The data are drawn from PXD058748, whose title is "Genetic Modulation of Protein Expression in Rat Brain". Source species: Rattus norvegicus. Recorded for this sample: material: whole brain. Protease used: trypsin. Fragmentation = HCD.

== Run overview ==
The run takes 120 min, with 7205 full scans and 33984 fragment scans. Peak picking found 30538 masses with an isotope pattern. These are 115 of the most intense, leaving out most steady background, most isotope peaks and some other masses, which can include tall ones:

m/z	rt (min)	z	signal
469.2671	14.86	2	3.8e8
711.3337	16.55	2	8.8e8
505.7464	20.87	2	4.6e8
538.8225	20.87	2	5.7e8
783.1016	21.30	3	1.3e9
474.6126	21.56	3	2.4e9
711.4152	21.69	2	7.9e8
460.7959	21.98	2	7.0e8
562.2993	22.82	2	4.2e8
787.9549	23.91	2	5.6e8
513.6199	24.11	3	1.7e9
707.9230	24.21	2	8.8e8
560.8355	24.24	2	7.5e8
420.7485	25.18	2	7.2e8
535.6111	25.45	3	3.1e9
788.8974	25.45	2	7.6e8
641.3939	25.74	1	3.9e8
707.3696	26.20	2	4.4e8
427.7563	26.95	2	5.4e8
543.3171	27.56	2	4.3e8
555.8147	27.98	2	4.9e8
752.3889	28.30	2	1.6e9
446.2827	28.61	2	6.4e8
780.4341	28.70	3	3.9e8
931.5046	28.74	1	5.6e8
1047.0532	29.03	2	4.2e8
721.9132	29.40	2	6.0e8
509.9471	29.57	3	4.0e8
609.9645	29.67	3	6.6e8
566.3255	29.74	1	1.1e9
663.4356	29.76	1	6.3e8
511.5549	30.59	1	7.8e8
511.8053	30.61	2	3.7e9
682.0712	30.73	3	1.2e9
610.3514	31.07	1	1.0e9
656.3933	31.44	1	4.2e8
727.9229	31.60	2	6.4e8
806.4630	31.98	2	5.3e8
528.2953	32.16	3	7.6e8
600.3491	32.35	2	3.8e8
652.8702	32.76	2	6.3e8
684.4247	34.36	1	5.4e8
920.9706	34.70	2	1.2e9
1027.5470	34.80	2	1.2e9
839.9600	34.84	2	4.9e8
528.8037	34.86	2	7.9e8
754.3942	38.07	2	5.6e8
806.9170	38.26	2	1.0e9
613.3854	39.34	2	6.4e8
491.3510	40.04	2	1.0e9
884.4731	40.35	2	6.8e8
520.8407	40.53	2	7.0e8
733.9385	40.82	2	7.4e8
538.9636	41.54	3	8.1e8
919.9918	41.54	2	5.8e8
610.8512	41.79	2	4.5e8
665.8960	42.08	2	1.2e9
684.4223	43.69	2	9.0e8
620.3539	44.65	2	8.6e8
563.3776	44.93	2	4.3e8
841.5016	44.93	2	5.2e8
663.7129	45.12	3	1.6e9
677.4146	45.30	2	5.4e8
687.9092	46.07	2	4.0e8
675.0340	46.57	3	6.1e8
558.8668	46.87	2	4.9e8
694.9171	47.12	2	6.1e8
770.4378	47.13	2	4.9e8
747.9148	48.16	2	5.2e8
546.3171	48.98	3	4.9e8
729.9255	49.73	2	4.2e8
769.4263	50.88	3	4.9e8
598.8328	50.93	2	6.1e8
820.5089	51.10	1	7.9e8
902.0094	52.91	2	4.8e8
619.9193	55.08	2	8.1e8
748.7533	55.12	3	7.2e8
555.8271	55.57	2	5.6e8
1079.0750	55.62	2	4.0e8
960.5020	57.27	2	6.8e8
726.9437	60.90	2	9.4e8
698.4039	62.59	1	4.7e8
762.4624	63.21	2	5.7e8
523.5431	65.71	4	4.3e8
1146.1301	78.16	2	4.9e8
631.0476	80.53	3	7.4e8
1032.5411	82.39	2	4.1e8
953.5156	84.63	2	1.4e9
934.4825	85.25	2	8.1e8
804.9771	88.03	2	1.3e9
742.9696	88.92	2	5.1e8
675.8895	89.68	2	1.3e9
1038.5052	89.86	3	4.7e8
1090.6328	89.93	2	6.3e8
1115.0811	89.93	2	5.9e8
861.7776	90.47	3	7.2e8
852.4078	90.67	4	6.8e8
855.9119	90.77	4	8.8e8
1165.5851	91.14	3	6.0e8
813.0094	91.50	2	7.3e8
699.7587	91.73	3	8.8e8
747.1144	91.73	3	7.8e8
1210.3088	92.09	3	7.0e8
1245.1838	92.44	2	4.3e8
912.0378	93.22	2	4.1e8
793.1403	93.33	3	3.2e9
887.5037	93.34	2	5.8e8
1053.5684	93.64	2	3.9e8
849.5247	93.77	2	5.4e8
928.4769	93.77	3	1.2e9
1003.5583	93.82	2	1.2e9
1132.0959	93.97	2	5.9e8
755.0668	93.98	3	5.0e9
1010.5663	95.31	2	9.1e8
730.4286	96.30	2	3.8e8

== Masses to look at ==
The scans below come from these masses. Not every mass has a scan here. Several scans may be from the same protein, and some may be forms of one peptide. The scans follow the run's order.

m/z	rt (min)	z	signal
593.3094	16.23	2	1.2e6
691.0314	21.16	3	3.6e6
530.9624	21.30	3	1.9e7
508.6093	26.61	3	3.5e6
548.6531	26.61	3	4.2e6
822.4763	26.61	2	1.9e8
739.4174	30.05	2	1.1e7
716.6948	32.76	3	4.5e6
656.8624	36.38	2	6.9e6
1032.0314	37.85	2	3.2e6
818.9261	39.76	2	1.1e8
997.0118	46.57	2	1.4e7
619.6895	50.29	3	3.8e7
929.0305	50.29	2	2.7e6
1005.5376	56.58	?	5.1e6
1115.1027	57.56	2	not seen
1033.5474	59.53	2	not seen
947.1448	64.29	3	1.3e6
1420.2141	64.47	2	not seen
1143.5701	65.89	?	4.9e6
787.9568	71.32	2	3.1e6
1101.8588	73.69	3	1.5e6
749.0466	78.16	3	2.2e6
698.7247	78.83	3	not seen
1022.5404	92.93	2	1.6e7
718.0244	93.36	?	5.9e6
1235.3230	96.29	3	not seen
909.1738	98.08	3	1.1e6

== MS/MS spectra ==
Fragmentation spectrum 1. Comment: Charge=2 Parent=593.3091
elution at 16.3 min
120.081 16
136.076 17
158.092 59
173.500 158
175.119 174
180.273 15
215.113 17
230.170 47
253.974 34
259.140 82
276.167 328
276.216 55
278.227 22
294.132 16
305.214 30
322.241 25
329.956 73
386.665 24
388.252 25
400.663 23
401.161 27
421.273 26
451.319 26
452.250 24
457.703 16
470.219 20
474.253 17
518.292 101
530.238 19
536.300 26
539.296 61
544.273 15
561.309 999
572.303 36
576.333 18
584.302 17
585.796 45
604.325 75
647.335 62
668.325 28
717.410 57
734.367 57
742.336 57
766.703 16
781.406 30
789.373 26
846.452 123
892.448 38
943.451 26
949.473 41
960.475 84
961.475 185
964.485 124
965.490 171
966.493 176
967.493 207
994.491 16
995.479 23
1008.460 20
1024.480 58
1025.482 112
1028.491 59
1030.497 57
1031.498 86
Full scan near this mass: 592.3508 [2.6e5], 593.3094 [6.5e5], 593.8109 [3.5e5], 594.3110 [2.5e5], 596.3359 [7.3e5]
Fragment ions: {"561.31": "p-CH4SO++", "276.17": "y2", "175.12": "y1", "846.45": "b5-CH4SO", "518.29": "y4", "259.14": "y2-NH3", "604.33": "b3-CH4SO", "647.34": "y5", "158.09": "y1-NH3", "734.37": "y6", "717.41": "b4-CH4SO", "305.21": "intact tag", "781.41": "b4", "668.33": "b3", "452.25": "b1", "584.30": "p-H2O++"}
Suggested sequence: [TMTpro]-M[Oxidation]SELETR
Probability: 0.99
Also possible: none found

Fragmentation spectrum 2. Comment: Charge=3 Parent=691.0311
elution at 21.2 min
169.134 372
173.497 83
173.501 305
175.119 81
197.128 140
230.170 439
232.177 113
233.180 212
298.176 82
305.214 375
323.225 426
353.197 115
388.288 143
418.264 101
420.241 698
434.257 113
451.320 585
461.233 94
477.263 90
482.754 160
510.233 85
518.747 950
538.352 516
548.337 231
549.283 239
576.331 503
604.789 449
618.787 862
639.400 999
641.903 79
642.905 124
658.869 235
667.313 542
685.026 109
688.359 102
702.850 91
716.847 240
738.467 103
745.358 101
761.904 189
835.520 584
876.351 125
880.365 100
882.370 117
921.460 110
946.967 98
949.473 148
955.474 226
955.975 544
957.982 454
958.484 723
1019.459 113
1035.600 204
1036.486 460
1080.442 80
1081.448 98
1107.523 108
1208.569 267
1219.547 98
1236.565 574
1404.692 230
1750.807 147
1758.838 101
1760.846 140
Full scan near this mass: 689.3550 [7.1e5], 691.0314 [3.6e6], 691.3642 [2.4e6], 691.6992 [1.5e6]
Fragment ions: {"639.40": "y3", "518.75": "b6++", "618.79": "b8++", "451.32": "y1", "835.52": "y5", "1236.57": "b8", "667.31": "b9++", "538.35": "y2", "1036.49": "b6", "305.21": "intact tag", "169.13": "internal-PV-CO", "1208.57": "a8", "716.85": "b10++", "549.28": "b2", "1035.60": "y7", "761.90": "y11++", "197.13": "internal-PV", "353.20": "b3++", "1019.46": "b6-NH3", "434.26": "b1", "921.46": "b5", "685.03": "p-H2O+++", "1107.52": "b7", "738.47": "y4", "688.36": "b3-NH3", "418.26": "y5++", "1219.55": "b8-NH3", "461.23": "b5++", "510.23": "b6-NH3++", "298.18": "internal-PVT"}
Suggested sequence: [TMTpro]-EDRSEDAEPVTSK[TMTpro]
Probability: 0.99
Also possible: none found

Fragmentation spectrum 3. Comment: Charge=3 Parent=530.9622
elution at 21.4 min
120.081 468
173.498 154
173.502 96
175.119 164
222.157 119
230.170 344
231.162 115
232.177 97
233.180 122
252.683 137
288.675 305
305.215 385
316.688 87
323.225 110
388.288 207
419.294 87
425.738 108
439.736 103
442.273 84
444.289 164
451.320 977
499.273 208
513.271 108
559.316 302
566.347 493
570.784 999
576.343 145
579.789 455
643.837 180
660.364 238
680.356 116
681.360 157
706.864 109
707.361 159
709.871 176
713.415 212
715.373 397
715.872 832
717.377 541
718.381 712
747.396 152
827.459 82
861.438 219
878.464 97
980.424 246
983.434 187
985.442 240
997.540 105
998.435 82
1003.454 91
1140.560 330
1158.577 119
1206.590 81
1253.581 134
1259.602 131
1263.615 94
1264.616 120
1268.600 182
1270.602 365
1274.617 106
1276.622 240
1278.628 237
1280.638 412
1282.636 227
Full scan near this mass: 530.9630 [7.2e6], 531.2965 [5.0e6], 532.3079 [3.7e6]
Fragment ions: {"570.78": "b7++", "451.32": "y1", "566.35": "y2", "120.08": "F immonium", "305.22": "intact tag", "1140.56": "b7", "288.68": "b2++", "559.32": "b2-NH3", "660.36": "b3-NH3", "861.44": "b5-NH3", "713.42": "y3", "747.40": "b4-NH3", "576.34": "b2", "231.16": "b1++", "513.27": "b6++", "439.74": "b5++", "878.46": "b5", "827.46": "y4"}
Suggested sequence: [TMTpro]-RDTSNFDK[TMTpro]
Probability: 0.99
Also possible: none found

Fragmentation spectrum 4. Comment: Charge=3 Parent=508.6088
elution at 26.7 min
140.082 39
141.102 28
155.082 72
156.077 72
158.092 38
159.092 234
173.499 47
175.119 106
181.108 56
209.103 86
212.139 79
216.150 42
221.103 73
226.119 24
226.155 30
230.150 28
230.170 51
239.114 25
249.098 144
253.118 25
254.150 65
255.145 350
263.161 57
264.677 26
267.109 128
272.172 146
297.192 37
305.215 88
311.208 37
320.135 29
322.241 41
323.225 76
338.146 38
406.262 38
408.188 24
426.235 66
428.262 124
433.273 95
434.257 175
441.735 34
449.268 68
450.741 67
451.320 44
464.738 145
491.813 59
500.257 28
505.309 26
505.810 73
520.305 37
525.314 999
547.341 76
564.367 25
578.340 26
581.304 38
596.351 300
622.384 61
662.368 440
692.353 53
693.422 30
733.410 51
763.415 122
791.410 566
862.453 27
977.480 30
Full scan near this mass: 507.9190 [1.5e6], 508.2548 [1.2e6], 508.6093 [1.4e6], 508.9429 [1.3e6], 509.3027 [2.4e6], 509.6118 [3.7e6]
Fragment ions: {"525.31": "y5", "791.41": "b4", "662.37": "b3", "255.15": "y2-NH3", "596.35": "y6", "434.26": "b1", "272.17": "y2", "464.74": "b5++", "249.10": "internal-EH-H2O", "267.11": "internal-EH", "428.26": "y4", "763.42": "a4", "175.12": "y1", "305.22": "intact tag", "209.10": "internal-HA", "547.34": "b2", "155.08": "internal-PG", "254.15": "internal-PGV", "263.16": "y5++", "181.11": "internal-HA-CO", "733.41": "y7", "158.09": "y1-NH3", "338.15": "internal-EHA", "406.26": "a1", "977.48": "y9", "320.14": "internal-EHA-H2O", "500.26": "b6++", "862.45": "y8", "239.11": "internal-EH-CO", "226.12": "internal-APG"}
Suggested sequence: [TMTpro]-EIDEHAPGVPR
Probability: 0.99
Also possible: none found

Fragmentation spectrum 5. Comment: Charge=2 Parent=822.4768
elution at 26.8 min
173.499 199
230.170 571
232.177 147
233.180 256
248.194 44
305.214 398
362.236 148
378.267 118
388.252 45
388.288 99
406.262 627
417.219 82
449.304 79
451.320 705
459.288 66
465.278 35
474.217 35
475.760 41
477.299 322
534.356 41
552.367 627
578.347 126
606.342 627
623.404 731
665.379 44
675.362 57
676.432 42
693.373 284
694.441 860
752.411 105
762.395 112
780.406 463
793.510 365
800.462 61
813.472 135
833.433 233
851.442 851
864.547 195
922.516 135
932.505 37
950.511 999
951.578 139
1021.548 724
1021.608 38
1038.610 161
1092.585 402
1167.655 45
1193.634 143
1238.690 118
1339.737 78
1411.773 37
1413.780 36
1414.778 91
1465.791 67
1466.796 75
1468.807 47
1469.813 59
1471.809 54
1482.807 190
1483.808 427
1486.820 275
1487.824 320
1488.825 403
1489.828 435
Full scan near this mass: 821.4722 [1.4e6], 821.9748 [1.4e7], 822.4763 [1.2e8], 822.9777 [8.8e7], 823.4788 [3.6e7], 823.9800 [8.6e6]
Fragment ions: {"950.51": "b7", "694.44": "y4", "851.44": "b6", "623.40": "y3", "1021.55": "b8", "451.32": "y1", "552.37": "y2", "406.26": "b1", "606.34": "b3", "780.41": "b5", "1092.59": "b9", "305.21": "intact tag", "793.51": "y5", "477.30": "b2", "693.37": "b4", "833.43": "b6-H2O", "864.55": "y6", "1038.61": "y8", "1193.63": "b10", "951.58": "y7", "813.47": "p-H2O++", "922.52": "a7", "578.35": "a3", "378.27": "a1", "1238.69": "y10", "762.40": "b5-H2O", "752.41": "a5", "449.30": "a2", "459.29": "b2-H2O", "675.36": "b4-H2O", "1167.66": "y9", "388.25": "y5-H2O++", "665.38": "a4", "676.43": "y4-H2O", "534.36": "y2-H2O", "932.51": "b7-H2O"}
Suggested sequence: [TMTpro]-TAESSAVAATK[TMTpro]
Probability: 0.99
Also possible: none found

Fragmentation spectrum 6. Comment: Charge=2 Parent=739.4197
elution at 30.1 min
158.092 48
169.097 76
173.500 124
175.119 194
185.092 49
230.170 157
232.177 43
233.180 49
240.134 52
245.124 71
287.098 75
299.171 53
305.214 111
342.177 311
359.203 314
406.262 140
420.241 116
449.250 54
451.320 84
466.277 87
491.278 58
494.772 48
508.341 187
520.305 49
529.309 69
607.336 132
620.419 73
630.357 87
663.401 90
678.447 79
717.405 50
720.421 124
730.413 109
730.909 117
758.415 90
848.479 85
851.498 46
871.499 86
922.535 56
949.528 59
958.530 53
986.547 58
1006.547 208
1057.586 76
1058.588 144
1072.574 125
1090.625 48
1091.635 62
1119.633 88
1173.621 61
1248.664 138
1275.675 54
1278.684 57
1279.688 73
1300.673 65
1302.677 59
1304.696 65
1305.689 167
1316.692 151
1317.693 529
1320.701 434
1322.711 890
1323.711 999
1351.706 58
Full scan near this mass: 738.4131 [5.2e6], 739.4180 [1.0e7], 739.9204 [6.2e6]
Fragment ions: {"359.20": "y3", "342.18": "y3-NH3", "1006.55": "b7", "175.12": "y1", "406.26": "b1", "607.34": "b3", "1072.57": "y10", "720.42": "b4", "730.91": "p-NH3++", "305.21": "intact tag", "730.41": "p-H2O++", "758.42": "y7", "1119.63": "b8", "630.36": "y6", "871.50": "y8", "848.48": "b5", "245.12": "y2-NH3", "529.31": "y5", "1091.64": "a8", "949.53": "b6", "958.53": "y9", "520.31": "b2", "158.09": "y1-NH3"}
Suggested sequence: [TMTpro]-TNSLQTGIPSR
Probability: 0.99
Also possible: none found

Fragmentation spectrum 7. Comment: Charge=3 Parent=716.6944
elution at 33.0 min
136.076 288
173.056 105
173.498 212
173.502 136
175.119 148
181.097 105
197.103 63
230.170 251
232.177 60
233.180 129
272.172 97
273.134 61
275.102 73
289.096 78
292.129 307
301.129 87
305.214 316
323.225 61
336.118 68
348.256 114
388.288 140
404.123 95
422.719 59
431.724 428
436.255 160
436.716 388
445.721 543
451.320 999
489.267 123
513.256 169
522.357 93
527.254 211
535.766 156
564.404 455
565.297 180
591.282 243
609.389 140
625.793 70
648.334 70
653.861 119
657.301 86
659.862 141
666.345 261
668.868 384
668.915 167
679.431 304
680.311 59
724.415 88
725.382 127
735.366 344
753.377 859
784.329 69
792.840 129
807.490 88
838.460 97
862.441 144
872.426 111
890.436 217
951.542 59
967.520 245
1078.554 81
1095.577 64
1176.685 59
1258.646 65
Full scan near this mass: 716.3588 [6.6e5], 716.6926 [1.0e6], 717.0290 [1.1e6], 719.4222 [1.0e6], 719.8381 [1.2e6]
Fragment ions: {"451.32": "y1", "753.38": "b4", "445.72": "b5++", "564.40": "y2", "436.72": "b5-H2O++", "735.37": "b4-H2O", "305.21": "intact tag", "292.13": "internal-YQ", "679.43": "y3", "136.08": "Y immonium", "666.35": "b3", "967.52": "y5", "591.28": "b7++", "890.44": "b5", "527.25": "b6++", "565.30": "b2", "436.26": "b1", "862.44": "a5", "792.84": "b10++", "725.38": "a4", "872.43": "b5-H2O", "404.12": "internal-C[Carbamidomethyl]QD", "807.49": "y4", "301.13": "internal-HY", "1078.55": "y6-NH3", "289.10": "internal-QC[Carbamidomethyl]", "648.33": "b3-H2O", "784.33": "b10-NH3++", "1258.65": "y7", "1095.58": "y6", "273.13": "internal-HY-CO"}
Suggested sequence: [TMTpro]-METSHYQC[Carbamidomethyl]QDLK[TMTpro]
Probability: 0.99
Also possible: none found

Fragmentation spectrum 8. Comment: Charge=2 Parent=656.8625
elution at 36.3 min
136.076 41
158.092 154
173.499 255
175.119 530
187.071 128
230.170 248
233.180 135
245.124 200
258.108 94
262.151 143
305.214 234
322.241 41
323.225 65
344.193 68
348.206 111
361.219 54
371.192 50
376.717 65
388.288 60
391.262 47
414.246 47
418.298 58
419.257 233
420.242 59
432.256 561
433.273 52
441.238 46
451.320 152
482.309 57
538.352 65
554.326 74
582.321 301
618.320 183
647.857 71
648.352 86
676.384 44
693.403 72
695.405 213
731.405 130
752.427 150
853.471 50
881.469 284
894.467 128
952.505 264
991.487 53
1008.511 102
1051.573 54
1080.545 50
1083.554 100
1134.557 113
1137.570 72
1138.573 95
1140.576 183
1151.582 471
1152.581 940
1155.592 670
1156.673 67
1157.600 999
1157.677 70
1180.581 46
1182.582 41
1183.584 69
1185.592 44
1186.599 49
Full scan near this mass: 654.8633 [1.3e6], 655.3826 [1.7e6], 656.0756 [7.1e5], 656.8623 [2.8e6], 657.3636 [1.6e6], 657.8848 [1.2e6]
Fragment ions: {"432.26": "y4", "175.12": "y1", "582.32": "b2", "881.47": "b5", "952.51": "b6", "305.21": "intact tag", "419.26": "b1", "695.41": "b3", "245.12": "y2-NH3", "618.32": "y6", "158.09": "y1-NH3", "752.43": "b4", "262.15": "y2", "731.41": "y7", "894.47": "y8", "258.11": "internal-GEA", "648.35": "p-NH3++", "554.33": "a2", "647.86": "p-H2O++", "344.19": "y3-NH3", "361.22": "y3", "1051.57": "b7", "853.47": "a5", "371.19": "internal-LGEA", "391.26": "a1", "414.25": "y4-H2O", "136.08": "Y immonium"}
Suggested sequence: [TMTpro]-NYLGEAVSR
Probability: 0.99
Also possible: none found

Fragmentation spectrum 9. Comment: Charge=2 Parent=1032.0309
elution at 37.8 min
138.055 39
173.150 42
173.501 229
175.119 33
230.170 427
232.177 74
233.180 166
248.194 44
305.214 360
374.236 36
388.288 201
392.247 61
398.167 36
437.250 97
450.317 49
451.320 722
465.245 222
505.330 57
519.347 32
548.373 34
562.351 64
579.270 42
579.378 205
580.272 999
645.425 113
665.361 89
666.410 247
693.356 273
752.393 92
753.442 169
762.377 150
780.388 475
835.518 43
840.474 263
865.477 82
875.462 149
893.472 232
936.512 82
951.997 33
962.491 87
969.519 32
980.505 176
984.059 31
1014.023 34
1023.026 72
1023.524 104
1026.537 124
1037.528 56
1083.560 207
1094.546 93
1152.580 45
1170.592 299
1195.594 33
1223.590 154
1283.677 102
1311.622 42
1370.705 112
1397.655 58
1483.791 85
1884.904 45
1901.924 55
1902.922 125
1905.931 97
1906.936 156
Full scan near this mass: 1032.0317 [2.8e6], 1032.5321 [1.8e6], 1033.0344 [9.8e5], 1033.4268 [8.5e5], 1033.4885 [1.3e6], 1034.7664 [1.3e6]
Fragment ions: {"580.27": "b2", "451.32": "y1", "780.39": "b4", "305.21": "intact tag", "1170.59": "y9", "693.36": "b3", "840.47": "y5", "666.41": "y3", "893.47": "b5", "465.25": "b1", "1083.56": "y8", "579.38": "y2", "980.51": "b6", "753.44": "y4", "1223.59": "b9", "762.38": "b4-H2O", "875.46": "b5-H2O", "1026.54": "y7", "1370.71": "y11", "1023.52": "p-NH3++", "1283.68": "y10", "437.25": "a1", "1094.55": "b8", "752.39": "a4", "665.36": "a3", "962.49": "b6-H2O", "1483.79": "y12", "865.48": "a5", "1023.03": "p-H2O++", "562.35": "y2-NH3", "1397.66": "b11", "1037.53": "b7", "1152.58": "y9-H2O", "1195.59": "a9", "969.52": "y6"}
Suggested sequence: [TMTpro]-C[Carbamidomethyl]DLSLSGGESSSQK[TMTpro]
Probability: 0.99
Also possible: none found

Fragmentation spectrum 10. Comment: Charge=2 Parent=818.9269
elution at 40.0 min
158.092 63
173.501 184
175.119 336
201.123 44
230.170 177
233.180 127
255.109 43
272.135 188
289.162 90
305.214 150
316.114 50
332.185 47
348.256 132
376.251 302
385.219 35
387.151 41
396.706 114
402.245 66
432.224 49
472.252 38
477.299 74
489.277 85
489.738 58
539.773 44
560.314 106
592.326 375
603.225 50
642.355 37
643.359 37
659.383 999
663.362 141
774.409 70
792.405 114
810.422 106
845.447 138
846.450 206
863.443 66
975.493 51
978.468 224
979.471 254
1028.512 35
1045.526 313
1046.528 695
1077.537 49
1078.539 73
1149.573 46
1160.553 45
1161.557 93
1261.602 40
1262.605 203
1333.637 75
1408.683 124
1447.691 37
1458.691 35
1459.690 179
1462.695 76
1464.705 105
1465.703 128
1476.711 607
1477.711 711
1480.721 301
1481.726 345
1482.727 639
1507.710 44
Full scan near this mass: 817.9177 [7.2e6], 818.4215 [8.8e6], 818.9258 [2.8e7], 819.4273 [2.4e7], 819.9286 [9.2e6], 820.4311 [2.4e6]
Fragment ions: {"659.38": "y6", "592.33": "b3", "175.12": "y1", "1045.53": "y10", "376.25": "b1", "979.47": "b7 isotope", "978.47": "b7", "272.14": "y2-NH3", "305.21": "intact tag", "663.36": "b4", "845.45": "y8", "348.26": "a1", "792.41": "b5", "560.31": "y5", "289.16": "y2", "489.28": "y4", "477.30": "b2", "774.41": "y7", "402.25": "y3", "863.44": "b6", "158.09": "y1-NH3", "316.11": "internal-DAE", "1077.54": "b8", "1160.55": "y11", "201.12": "internal-SL", "387.15": "internal-DAEA", "1261.60": "y12", "472.25": "y4-NH3", "642.36": "y6-NH3", "385.22": "y3-NH3"}
Suggested sequence: [TMTpro]-ATDAEADVASLNR
Probability: 0.99
Also possible: none found

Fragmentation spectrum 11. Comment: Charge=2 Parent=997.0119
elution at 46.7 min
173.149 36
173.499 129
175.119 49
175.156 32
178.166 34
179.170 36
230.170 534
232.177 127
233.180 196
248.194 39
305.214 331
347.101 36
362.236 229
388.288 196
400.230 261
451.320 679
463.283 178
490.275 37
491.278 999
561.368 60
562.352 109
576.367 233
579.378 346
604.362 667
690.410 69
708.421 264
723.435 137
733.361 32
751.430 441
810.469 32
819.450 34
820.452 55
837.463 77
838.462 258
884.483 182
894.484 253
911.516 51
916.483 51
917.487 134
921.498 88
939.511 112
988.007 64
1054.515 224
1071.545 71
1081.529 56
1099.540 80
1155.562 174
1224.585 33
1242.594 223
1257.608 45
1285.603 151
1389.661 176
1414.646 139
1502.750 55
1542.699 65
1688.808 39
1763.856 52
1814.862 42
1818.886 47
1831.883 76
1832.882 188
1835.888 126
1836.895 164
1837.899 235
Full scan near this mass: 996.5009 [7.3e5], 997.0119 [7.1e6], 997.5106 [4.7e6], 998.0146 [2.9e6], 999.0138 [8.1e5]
Fragment ions: {"491.28": "b2", "451.32": "y1", "604.36": "b3", "751.43": "b4", "579.38": "y2", "305.21": "intact tag", "708.42": "y3", "838.46": "b5", "894.48": "y5", "576.37": "a3", "362.24": "b1", "1054.52": "y6", "1242.59": "y8", "463.28": "a2", "1389.66": "y9", "1155.56": "y7", "1285.60": "b9", "1414.65": "b10", "723.44": "a4", "939.51": "b6", "562.35": "y2-NH3", "921.50": "b6-H2O", "1099.54": "b7", "837.46": "y4", "1071.55": "a7", "690.41": "y3-H2O", "1542.70": "b11", "988.01": "p-H2O++", "561.37": "y2-H2O", "1081.53": "b7-H2O", "820.45": "b5-H2O", "1502.75": "y10", "911.52": "a6", "1257.61": "a9", "347.10": "internal-C[Carbamidomethyl]GE", "819.45": "y4-H2O", "1224.59": "y8-H2O", "810.47": "a5"}
Suggested sequence: [TMTpro]-GEIFSTC[Carbamidomethyl]GEEQK[TMTpro]
Probability: 0.99
Also possible: none found

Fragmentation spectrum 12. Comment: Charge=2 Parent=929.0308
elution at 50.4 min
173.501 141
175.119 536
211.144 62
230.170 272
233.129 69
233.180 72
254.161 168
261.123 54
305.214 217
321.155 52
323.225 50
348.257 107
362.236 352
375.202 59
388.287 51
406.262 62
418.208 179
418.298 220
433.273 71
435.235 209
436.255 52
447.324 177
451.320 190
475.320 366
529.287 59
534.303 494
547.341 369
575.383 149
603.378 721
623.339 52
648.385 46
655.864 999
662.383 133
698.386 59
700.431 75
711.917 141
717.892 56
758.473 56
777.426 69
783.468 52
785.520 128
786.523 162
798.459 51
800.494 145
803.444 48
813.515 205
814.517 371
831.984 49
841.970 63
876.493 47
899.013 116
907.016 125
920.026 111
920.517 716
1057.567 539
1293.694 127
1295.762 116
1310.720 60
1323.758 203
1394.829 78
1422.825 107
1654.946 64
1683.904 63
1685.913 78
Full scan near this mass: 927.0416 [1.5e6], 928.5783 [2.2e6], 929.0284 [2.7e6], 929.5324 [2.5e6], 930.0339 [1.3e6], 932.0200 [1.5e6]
Fragment ions: {"655.86": "y11++", "920.52": "p-NH3++", "1057.57": "y9", "175.12": "y1", "534.30": "y4", "547.34": "b2", "418.30": "b1", "305.21": "intact tag", "435.24": "y3", "1323.76": "b9", "418.21": "y3-NH3", "254.16": "internal-PR", "800.49": "b4", "711.92": "b10++", "662.38": "b9++", "1293.69": "y11-NH3", "1295.76": "a9", "920.03": "p-H2O++", "1422.83": "b10", "1394.83": "a10", "233.13": "internal-PY-CO", "841.97": "b12++", "1310.72": "y11", "529.29": "y9++", "261.12": "internal-PY", "623.34": "internal-PPVTEV", "783.47": "b4-NH3", "321.16": "y2-NH3", "648.39": "internal-PRPPVT"}
Suggested sequence: [TMTpro]-LEPRPPVTEVPYR
Probability: 0.99
Also possible: none found

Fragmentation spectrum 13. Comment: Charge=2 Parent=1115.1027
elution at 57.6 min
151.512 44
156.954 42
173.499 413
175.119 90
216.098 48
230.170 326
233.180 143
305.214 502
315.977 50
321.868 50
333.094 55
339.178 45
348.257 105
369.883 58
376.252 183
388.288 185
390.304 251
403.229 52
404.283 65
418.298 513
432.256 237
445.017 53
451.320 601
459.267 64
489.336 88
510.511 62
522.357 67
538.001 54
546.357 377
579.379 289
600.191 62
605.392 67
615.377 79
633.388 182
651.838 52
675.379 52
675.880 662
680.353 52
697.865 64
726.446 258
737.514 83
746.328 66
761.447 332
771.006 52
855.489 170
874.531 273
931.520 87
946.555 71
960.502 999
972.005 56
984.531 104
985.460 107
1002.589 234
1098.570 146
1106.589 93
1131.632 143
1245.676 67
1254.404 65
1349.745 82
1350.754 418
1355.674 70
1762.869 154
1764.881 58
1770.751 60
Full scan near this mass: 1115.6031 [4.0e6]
Fragment ions: {"451.32": "y1", "418.30": "b1", "305.21": "intact tag", "546.36": "b2", "761.45": "b4", "579.38": "y2", "874.53": "b5", "726.45": "y3", "390.30": "a1", "1002.59": "b6", "633.39": "b3", "855.49": "y4", "1098.57": "y6", "1131.63": "b7", "984.53": "y5", "1106.59": "p-NH3++", "615.38": "b3-H2O", "1355.67": "y8", "1245.68": "b8", "605.39": "a3"}
Suggested sequence: [TMTpro]-LQSQLQENEEFQK[TMTpro]
Probability: 0.99
Also possible: none found

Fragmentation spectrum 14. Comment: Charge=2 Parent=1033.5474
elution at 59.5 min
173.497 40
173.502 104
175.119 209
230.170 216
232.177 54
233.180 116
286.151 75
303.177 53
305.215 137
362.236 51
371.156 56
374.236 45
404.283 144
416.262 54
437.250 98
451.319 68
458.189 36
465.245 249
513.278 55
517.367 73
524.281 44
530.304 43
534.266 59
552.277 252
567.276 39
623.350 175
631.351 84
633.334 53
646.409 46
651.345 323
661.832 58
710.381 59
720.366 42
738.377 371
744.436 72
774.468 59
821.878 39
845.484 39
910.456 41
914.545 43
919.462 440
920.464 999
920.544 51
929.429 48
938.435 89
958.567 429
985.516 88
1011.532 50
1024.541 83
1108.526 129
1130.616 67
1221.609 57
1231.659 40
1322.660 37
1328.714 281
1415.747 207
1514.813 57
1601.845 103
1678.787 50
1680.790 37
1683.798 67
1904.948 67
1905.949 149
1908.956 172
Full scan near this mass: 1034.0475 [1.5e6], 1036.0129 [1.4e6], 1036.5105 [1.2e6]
Fragment ions: {"958.57": "y8", "738.38": "b4", "651.35": "b3", "1328.71": "y12", "552.28": "b2", "465.25": "b1", "175.12": "y1", "1415.75": "y13", "623.35": "a3", "305.22": "intact tag", "1108.53": "b8", "1601.85": "y15", "437.25": "a1", "631.35": "y5", "1024.54": "p-H2O++", "286.15": "y2-NH3", "744.44": "y6", "1130.62": "y10", "534.27": "b2-H2O", "710.38": "a4", "1221.61": "b9", "1514.81": "y14", "371.16": "internal-PTGD", "513.28": "y4-NH3", "416.26": "y3", "633.33": "b3-H2O", "303.18": "y2", "524.28": "a2", "530.30": "y4", "720.37": "b4-H2O", "1231.66": "y11", "845.48": "y7", "1322.66": "b10"}
Suggested sequence: [TMTpro]-C[Carbamidomethyl]SVSPTGDLTITNIQR
Probability: 0.99
Also possible: none found

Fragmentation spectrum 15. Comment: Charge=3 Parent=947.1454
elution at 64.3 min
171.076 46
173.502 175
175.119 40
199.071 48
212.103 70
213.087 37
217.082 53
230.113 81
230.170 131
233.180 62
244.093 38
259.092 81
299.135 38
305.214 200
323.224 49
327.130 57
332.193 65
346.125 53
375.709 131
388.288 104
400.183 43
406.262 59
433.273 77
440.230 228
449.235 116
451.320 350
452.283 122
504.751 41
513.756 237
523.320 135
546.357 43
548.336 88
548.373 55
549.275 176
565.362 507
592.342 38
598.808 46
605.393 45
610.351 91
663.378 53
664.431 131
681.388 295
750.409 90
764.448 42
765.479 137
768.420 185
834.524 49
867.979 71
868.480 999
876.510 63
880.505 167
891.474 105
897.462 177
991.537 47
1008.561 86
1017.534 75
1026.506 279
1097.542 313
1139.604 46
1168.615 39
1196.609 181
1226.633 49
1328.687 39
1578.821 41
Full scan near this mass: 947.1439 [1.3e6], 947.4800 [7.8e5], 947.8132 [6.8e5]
Fragment ions: {"565.36": "y2", "451.32": "y1", "1097.54": "b8", "681.39": "b4", "1026.51": "b7", "305.21": "intact tag", "768.42": "b5", "1196.61": "b9", "897.46": "b6", "880.51": "y5", "765.48": "y4", "523.32": "b2", "664.43": "y3", "452.28": "b1", "610.35": "b3", "750.41": "b5-H2O", "548.34": "y2-NH3", "1008.56": "y6", "259.09": "internal-EE", "230.11": "internal-TQ", "212.10": "internal-TQ-H2O", "346.13": "internal-SEE", "663.38": "b4-H2O", "217.08": "internal-SE", "1226.63": "y8", "199.07": "internal-SE-H2O", "991.54": "y6-NH3", "1139.60": "y7", "1168.62": "a9", "244.09": "internal-QD", "592.34": "b3-H2O"}
Suggested sequence: [TMTpro]-FASASEEAVSTQTSMQDTVNK[TMTpro]
Probability: 0.99
Also possible: none found

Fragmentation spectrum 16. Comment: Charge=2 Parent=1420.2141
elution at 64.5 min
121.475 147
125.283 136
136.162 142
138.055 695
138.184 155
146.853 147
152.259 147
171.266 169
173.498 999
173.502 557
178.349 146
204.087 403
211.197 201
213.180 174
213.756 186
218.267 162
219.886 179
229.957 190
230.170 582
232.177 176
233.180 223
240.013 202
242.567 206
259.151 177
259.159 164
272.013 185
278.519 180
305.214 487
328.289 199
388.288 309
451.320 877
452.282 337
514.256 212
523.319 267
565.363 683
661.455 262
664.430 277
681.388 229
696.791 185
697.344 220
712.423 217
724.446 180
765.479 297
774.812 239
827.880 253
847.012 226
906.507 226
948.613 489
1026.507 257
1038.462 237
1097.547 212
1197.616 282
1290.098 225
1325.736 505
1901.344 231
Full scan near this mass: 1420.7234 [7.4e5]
Same neutral mass as scan 15, in a different charge state and at about the same time. Shared peaks include that scan's b2, b4, b7, b8, y1, y2, y3 and y4.
Fragment ions: {"451.32": "y1", "565.36": "y2", "305.21": "intact tag", "452.28": "b1", "765.48": "y4", "664.43": "y3", "523.32": "b2", "1026.51": "b7", "681.39": "b4", "1097.55": "b8"}
Suggested sequence: [TMTpro]-FASASEEAVSTQTSMQDTVNK[TMTpro]
Probability: 0.90
Also possible: none found

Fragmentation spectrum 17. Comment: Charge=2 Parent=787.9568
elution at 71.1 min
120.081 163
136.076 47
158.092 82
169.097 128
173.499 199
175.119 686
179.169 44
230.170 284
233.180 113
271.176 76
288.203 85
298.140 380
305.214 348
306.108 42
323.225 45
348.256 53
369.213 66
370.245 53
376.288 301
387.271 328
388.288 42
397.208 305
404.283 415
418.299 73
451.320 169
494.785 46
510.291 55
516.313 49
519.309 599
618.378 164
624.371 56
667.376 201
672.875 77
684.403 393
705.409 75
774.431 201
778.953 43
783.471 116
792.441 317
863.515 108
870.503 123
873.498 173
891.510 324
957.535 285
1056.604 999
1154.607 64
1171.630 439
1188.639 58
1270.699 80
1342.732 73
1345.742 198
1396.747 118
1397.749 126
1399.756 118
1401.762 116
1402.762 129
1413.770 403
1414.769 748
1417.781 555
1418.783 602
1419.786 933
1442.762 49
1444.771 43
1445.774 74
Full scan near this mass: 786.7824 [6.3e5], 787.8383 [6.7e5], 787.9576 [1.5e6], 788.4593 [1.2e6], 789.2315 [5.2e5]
Fragment ions: {"1056.60": "y10", "175.12": "y1", "519.31": "b2", "1171.63": "y11", "404.28": "b1", "684.40": "y6", "298.14": "internal-PAE", "305.21": "intact tag", "387.27": "y3", "891.51": "b6", "792.44": "b5", "397.21": "internal-VPAE", "376.29": "a1", "957.54": "y9", "667.38": "y6-NH3", "774.43": "b5-H2O", "873.50": "b6-H2O", "618.38": "b3", "169.10": "internal-PA", "870.50": "y8", "783.47": "y7", "863.52": "a6", "288.20": "y2", "158.09": "y1-NH3", "271.18": "y2-NH3", "705.41": "b4", "1154.61": "y11-NH3", "1188.64": "b9", "510.29": "internal-PAEVL", "370.25": "y3-NH3", "516.31": "y4", "778.95": "p-H2O++"}
Suggested sequence: [TMTpro]-VDVSSVPAEVLR
Probability: 0.99
Also possible: none found

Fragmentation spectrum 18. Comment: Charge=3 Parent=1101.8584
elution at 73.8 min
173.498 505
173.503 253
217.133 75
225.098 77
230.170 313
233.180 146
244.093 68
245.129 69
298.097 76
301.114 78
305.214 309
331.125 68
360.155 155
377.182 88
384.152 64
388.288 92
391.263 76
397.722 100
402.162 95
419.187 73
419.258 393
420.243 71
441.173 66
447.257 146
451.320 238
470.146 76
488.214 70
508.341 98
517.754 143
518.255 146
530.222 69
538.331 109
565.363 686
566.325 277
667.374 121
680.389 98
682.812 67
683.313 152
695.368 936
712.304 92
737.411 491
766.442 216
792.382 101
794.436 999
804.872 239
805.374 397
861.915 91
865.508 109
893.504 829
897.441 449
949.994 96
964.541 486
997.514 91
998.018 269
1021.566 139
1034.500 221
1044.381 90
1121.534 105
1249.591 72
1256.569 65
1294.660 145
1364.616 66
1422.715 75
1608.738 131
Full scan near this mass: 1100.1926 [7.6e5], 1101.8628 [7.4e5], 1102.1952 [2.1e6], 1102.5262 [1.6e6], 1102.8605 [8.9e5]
Fragment ions: {"794.44": "b4", "695.37": "b3", "893.50": "b5", "565.36": "y3", "737.41": "y5", "964.54": "b6", "897.44": "y6", "805.37": "y12++ isotope", "419.26": "b1", "305.21": "intact tag", "566.33": "b2", "804.87": "y12++", "451.32": "y1", "1034.50": "y7", "766.44": "a4", "360.16": "internal-PFD", "518.26": "y7++ isotope", "1294.66": "b10", "517.75": "y7++", "1021.57": "b7", "1608.74": "y12", "667.37": "a3", "538.33": "a2", "865.51": "a5", "1121.53": "y8", "508.34": "y2", "680.39": "y4", "402.16": "internal-TGDQ", "712.30": "internal-PFDQSH", "301.11": "internal-GDQ", "225.10": "internal-SH", "298.10": "internal-HC[Carbamidomethyl]", "391.26": "a1", "470.15": "internal-HC[Carbamidomethyl]GD", "217.13": "internal-PF-CO", "1422.72": "b11", "1249.59": "y9", "488.21": "internal-PFDQ", "245.13": "internal-PF", "244.09": "internal-DQ", "331.13": "internal-DQS", "682.81": "y10++", "1364.62": "y10"}
Suggested sequence: [TMTpro]-NFEVVAGTGDQC[Carbamidomethyl]LPFDQSHC[Carbamidomethyl]GDGGK[TMTpro]
Probability: 0.99
Also possible: none found

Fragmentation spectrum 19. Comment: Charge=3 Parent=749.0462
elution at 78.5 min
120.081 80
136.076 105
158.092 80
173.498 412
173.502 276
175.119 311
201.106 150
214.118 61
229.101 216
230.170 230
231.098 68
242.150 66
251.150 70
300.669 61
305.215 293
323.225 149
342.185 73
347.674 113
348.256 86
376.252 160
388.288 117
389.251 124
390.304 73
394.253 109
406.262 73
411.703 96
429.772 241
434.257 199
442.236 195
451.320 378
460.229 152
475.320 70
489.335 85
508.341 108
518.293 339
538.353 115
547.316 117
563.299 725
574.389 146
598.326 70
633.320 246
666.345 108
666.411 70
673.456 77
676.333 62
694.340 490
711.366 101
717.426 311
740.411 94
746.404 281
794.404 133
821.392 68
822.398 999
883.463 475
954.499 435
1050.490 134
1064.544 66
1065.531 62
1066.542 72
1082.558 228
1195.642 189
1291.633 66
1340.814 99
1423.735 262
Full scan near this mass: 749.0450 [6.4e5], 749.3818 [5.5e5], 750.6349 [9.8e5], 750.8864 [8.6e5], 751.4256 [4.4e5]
Fragment ions: {"822.40": "b4", "563.30": "b2", "694.34": "b3", "883.46": "y7", "954.50": "y8", "518.29": "y4", "175.12": "y1", "305.22": "intact tag", "746.40": "y6", "1423.74": "y12", "633.32": "y5", "1082.56": "y9", "229.10": "internal-PM", "434.26": "b1", "442.24": "y7++", "1195.64": "y10", "201.11": "internal-PM-CO", "1050.49": "b6", "794.40": "a4", "389.25": "y3", "666.35": "a3", "158.09": "y1-NH3", "342.19": "internal-PML", "406.26": "a1", "1066.54": "y9-NH3 isotope", "251.15": "internal-HL", "598.33": "y10++", "242.15": "internal-LQ", "1064.54": "y9-H2O", "1291.63": "b8", "1065.53": "y9-NH3", "676.33": "b3-H2O"}
Suggested sequence: [TMTpro]-EEMQPMLQAHLDELTR
Probability: 0.99
Also possible: none found

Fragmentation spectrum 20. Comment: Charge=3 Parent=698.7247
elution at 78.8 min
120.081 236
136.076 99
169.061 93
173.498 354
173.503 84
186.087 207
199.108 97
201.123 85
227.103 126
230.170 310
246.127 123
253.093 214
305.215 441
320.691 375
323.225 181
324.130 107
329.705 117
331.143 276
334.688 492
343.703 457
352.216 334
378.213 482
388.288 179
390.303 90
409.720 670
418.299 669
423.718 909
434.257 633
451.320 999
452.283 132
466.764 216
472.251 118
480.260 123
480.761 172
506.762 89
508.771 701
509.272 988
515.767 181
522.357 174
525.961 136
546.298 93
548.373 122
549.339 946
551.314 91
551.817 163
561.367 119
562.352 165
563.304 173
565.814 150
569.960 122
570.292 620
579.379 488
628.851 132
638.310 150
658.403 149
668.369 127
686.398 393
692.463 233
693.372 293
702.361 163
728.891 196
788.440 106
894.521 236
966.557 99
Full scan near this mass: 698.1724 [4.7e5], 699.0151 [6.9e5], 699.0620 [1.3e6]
Fragment ions: {"451.32": "y1", "549.34": "b2", "423.72": "b4++", "508.77": "b6++", "418.30": "b1", "579.38": "y2", "343.70": "b3++", "305.22": "intact tag", "686.40": "b3", "331.14": "internal-C[Carbamidomethyl]LG", "894.52": "y5", "692.46": "y3", "562.35": "y2-NH3", "658.40": "a3", "480.26": "b5++", "561.37": "y2-H2O", "390.30": "a1"}
Suggested sequence: [TMTpro]-IMHC[Carbamidomethyl]LGLASDIQK[TMTpro]
Probability: 0.99
Also possible: none found

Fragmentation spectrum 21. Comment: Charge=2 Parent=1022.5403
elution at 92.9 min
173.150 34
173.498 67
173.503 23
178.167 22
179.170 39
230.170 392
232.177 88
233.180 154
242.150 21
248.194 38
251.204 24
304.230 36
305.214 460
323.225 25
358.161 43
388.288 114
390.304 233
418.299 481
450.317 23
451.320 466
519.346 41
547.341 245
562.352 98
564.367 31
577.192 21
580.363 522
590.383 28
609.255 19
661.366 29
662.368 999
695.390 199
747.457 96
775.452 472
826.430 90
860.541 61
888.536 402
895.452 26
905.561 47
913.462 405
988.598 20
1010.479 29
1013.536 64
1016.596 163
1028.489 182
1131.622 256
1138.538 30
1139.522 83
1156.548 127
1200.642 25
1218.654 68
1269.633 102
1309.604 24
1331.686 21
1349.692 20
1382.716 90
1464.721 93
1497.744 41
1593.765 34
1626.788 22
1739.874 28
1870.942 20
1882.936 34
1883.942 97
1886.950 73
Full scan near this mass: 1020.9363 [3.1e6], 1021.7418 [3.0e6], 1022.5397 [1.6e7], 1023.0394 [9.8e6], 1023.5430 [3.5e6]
Fragment ions: {"662.37": "b3", "580.36": "y2", "418.30": "b1", "775.45": "b4", "451.32": "y1", "305.21": "intact tag", "913.46": "y5", "888.54": "b5", "1131.62": "b7", "547.34": "b2", "390.30": "a1", "695.39": "y3", "1028.49": "y6", "1016.60": "b6", "1156.55": "y7", "1269.63": "y8", "562.35": "y2-H2O", "747.46": "a4", "1464.72": "b10", "826.43": "y4", "1382.72": "y9", "1139.52": "y7-NH3", "1218.65": "b8", "1013.54": "p-H2O++", "860.54": "a5", "358.16": "internal-EDL", "1497.74": "y10", "519.35": "a2", "1593.77": "b11", "1138.54": "y7-H2O", "1010.48": "y6-H2O", "895.45": "y5-H2O", "1200.64": "b8-H2O", "1626.79": "y11", "242.15": "internal-LQ", "1331.69": "b9-H2O", "988.60": "a6", "1349.69": "b9"}
Suggested sequence: [TMTpro]-LEDLLQDSMDEK[TMTpro]
Probability: 0.99
Also possible: none found

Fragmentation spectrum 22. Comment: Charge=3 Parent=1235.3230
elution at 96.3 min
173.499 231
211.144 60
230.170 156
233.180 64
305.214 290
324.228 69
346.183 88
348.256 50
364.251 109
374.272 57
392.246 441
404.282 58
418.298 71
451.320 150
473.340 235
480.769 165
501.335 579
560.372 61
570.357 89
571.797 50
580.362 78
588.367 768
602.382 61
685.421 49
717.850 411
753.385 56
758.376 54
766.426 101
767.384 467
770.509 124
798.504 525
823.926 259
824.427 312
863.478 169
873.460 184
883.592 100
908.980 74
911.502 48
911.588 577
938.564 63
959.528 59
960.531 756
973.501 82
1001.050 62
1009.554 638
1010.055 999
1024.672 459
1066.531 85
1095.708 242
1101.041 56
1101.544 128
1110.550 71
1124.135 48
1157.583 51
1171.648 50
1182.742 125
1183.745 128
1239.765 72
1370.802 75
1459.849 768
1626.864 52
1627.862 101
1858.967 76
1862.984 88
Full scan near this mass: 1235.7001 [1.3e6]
Fragment ions: {"960.53": "y6", "767.38": "b11++", "717.85": "b10++", "824.43": "b12++ isotope", "305.21": "intact tag", "823.93": "b12++", "873.46": "b13++", "863.48": "y5", "480.77": "y6++", "451.32": "y1", "1101.54": "b18-NH3++", "766.43": "y4", "1066.53": "b17++", "973.50": "b15++", "580.36": "y2", "908.98": "b14++", "1101.04": "b18-H2O++", "758.38": "b11-H2O++", "1157.58": "b19-H2O++", "571.80": "b8++", "911.50": "b5"}
Suggested sequence: [TMTpro]-NLNQHSGSYEVIVAEGESLLLSVPPGEEK[TMTpro]
Probability: 0.98
Also possible: none found

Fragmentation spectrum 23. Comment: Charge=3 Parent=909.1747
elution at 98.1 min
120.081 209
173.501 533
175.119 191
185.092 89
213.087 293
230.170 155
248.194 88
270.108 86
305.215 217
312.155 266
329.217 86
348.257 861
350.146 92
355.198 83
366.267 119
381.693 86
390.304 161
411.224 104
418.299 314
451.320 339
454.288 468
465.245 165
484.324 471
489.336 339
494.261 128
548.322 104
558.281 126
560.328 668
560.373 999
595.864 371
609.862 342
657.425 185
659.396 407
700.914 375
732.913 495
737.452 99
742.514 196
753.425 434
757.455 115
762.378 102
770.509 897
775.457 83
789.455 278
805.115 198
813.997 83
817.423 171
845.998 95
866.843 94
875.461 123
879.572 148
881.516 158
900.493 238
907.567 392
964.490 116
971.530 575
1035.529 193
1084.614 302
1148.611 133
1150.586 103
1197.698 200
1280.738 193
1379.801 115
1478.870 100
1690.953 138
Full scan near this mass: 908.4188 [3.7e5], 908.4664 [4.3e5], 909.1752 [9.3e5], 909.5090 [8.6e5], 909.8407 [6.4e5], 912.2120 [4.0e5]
Fragment ions: {"560.37": "b3", "770.51": "b5", "560.33": "b8++", "971.53": "y9-CH4SO", "732.91": "b11++", "484.32": "y4-CH4SO", "454.29": "b6++", "753.43": "y7-CH4SO", "659.40": "b10++", "907.57": "b6", "609.86": "b9++", "489.34": "b2", "418.30": "b1", "1084.61": "y10-CH4SO", "213.09": "internal-PD", "789.46": "b12++", "312.16": "internal-PDV", "900.49": "y8-CH4SO", "305.22": "intact tag", "120.08": "F immonium", "1197.70": "y11-CH4SO", "742.51": "a5", "1035.53": "y9", "175.12": "y1", "657.43": "b4", "817.42": "y7", "390.30": "a1", "881.52": "b14++", "879.57": "a6", "1148.61": "y10", "964.49": "y8", "548.32": "y4", "411.22": "internal-PDVV", "846.00": "b13++", "350.15": "internal-HPD", "185.09": "internal-PD-CO", "270.11": "internal-PGD"}
Suggested sequence: [TMTpro]-LAAPIHPDVVM[Oxidation]LIAFPGDILM[Oxidation]R
Probability: 0.99
Also possible: none found

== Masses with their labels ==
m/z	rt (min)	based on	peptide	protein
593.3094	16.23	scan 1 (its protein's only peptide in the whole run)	[TMTpro]-M[Oxidation]SELETR	Ak4 (rests on one peptide)
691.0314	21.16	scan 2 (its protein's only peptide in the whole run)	[TMTpro]-EDRSEDAEPVTSK[TMTpro]	Enah (rests on one peptide)
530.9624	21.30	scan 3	[TMTpro]-RDTSNFDK[TMTpro]	Prkcb
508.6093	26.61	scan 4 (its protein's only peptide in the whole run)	[TMTpro]-EIDEHAPGVPR	Rab40c (rests on one peptide)
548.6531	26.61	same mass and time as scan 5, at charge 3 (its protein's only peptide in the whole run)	[TMTpro]-TAESSAVAATK[TMTpro]	Ndufa7 (rests on one peptide)
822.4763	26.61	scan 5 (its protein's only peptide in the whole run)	[TMTpro]-TAESSAVAATK[TMTpro]	Ndufa7 (rests on one peptide)
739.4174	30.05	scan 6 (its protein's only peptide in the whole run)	[TMTpro]-TNSLQTGIPSR	Ig-like domain-containing protein (A0A8I5ZN60) (rests on one peptide)
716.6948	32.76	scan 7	[TMTpro]-METSHYQC[Carbamidomethyl]QDLK[TMTpro]	Clip1
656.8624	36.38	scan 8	[TMTpro]-NYLGEAVSR	Robo2
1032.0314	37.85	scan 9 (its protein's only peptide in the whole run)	[TMTpro]-C[Carbamidomethyl]DLSLSGGESSSQK[TMTpro]	Armt1 (rests on one peptide)
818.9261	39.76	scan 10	[TMTpro]-ATDAEADVASLNR	Tpm1 (or a close relative)
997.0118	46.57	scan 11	[TMTpro]-GEIFSTC[Carbamidomethyl]GEEQK[TMTpro]	Macf1
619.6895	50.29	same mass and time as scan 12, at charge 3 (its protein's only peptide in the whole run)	[TMTpro]-LEPRPPVTEVPYR	Sept9 (rests on one peptide)
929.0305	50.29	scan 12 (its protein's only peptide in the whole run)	[TMTpro]-LEPRPPVTEVPYR	Sept9 (rests on one peptide)
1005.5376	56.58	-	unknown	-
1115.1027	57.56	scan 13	[TMTpro]-LQSQLQENEEFQK[TMTpro]	Macf1
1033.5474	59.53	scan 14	[TMTpro]-C[Carbamidomethyl]SVSPTGDLTITNIQR	Robo2
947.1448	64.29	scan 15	[TMTpro]-FASASEEAVSTQTSMQDTVNK[TMTpro]	Clip1
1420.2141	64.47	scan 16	[TMTpro]-FASASEEAVSTQTSMQDTVNK[TMTpro]	Clip1
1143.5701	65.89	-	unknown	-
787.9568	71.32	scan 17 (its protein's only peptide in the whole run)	[TMTpro]-VDVSSVPAEVLR	Tbc1d22a (rests on one peptide)
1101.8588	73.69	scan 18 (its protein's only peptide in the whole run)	[TMTpro]-NFEVVAGTGDQC[Carbamidomethyl]LPFDQSHC[Carbamidomethyl]GDGGK[TMTpro]	Tenm1 (rests on one peptide)
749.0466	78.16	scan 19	[TMTpro]-EEMQPMLQAHLDELTR	Robo2
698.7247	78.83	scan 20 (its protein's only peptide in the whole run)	[TMTpro]-IMHC[Carbamidomethyl]LGLASDIQK[TMTpro]	Blvra (rests on one peptide)
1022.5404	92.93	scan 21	[TMTpro]-LEDLLQDSMDEK[TMTpro]	Macf1
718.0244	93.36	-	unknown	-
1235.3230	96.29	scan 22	[TMTpro]-NLNQHSGSYEVIVAEGESLLLSVPPGEEK[TMTpro]	Macf1
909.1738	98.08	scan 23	[TMTpro]-LAAPIHPDVVM[Oxidation]LIAFPGDILM[Oxidation]R	Slc1a2

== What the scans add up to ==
- Scans 7, 15 and 16: 2 peptides of CAP-Gly domain-containing linker protein 1 (Clip1, Q9JK25). These scans cover residues 733-753 and 888-899 of its 1320 residues.
- Scans 8, 14 and 19: 3 peptides of Roundabout guidance receptor 2 (Robo2, A0ABK0LCL0). These scans cover residues 114-122, 368-383 and 1185-1200 of its 1554 residues.
- Scans 11, 13, 21 and 22: 4 peptides of Microtubule-actin cross-linking factor 1 (Macf1, D3ZHV2). These scans cover residues 824-835, 2767-2808 and 3778-3789 of its 5430 residues.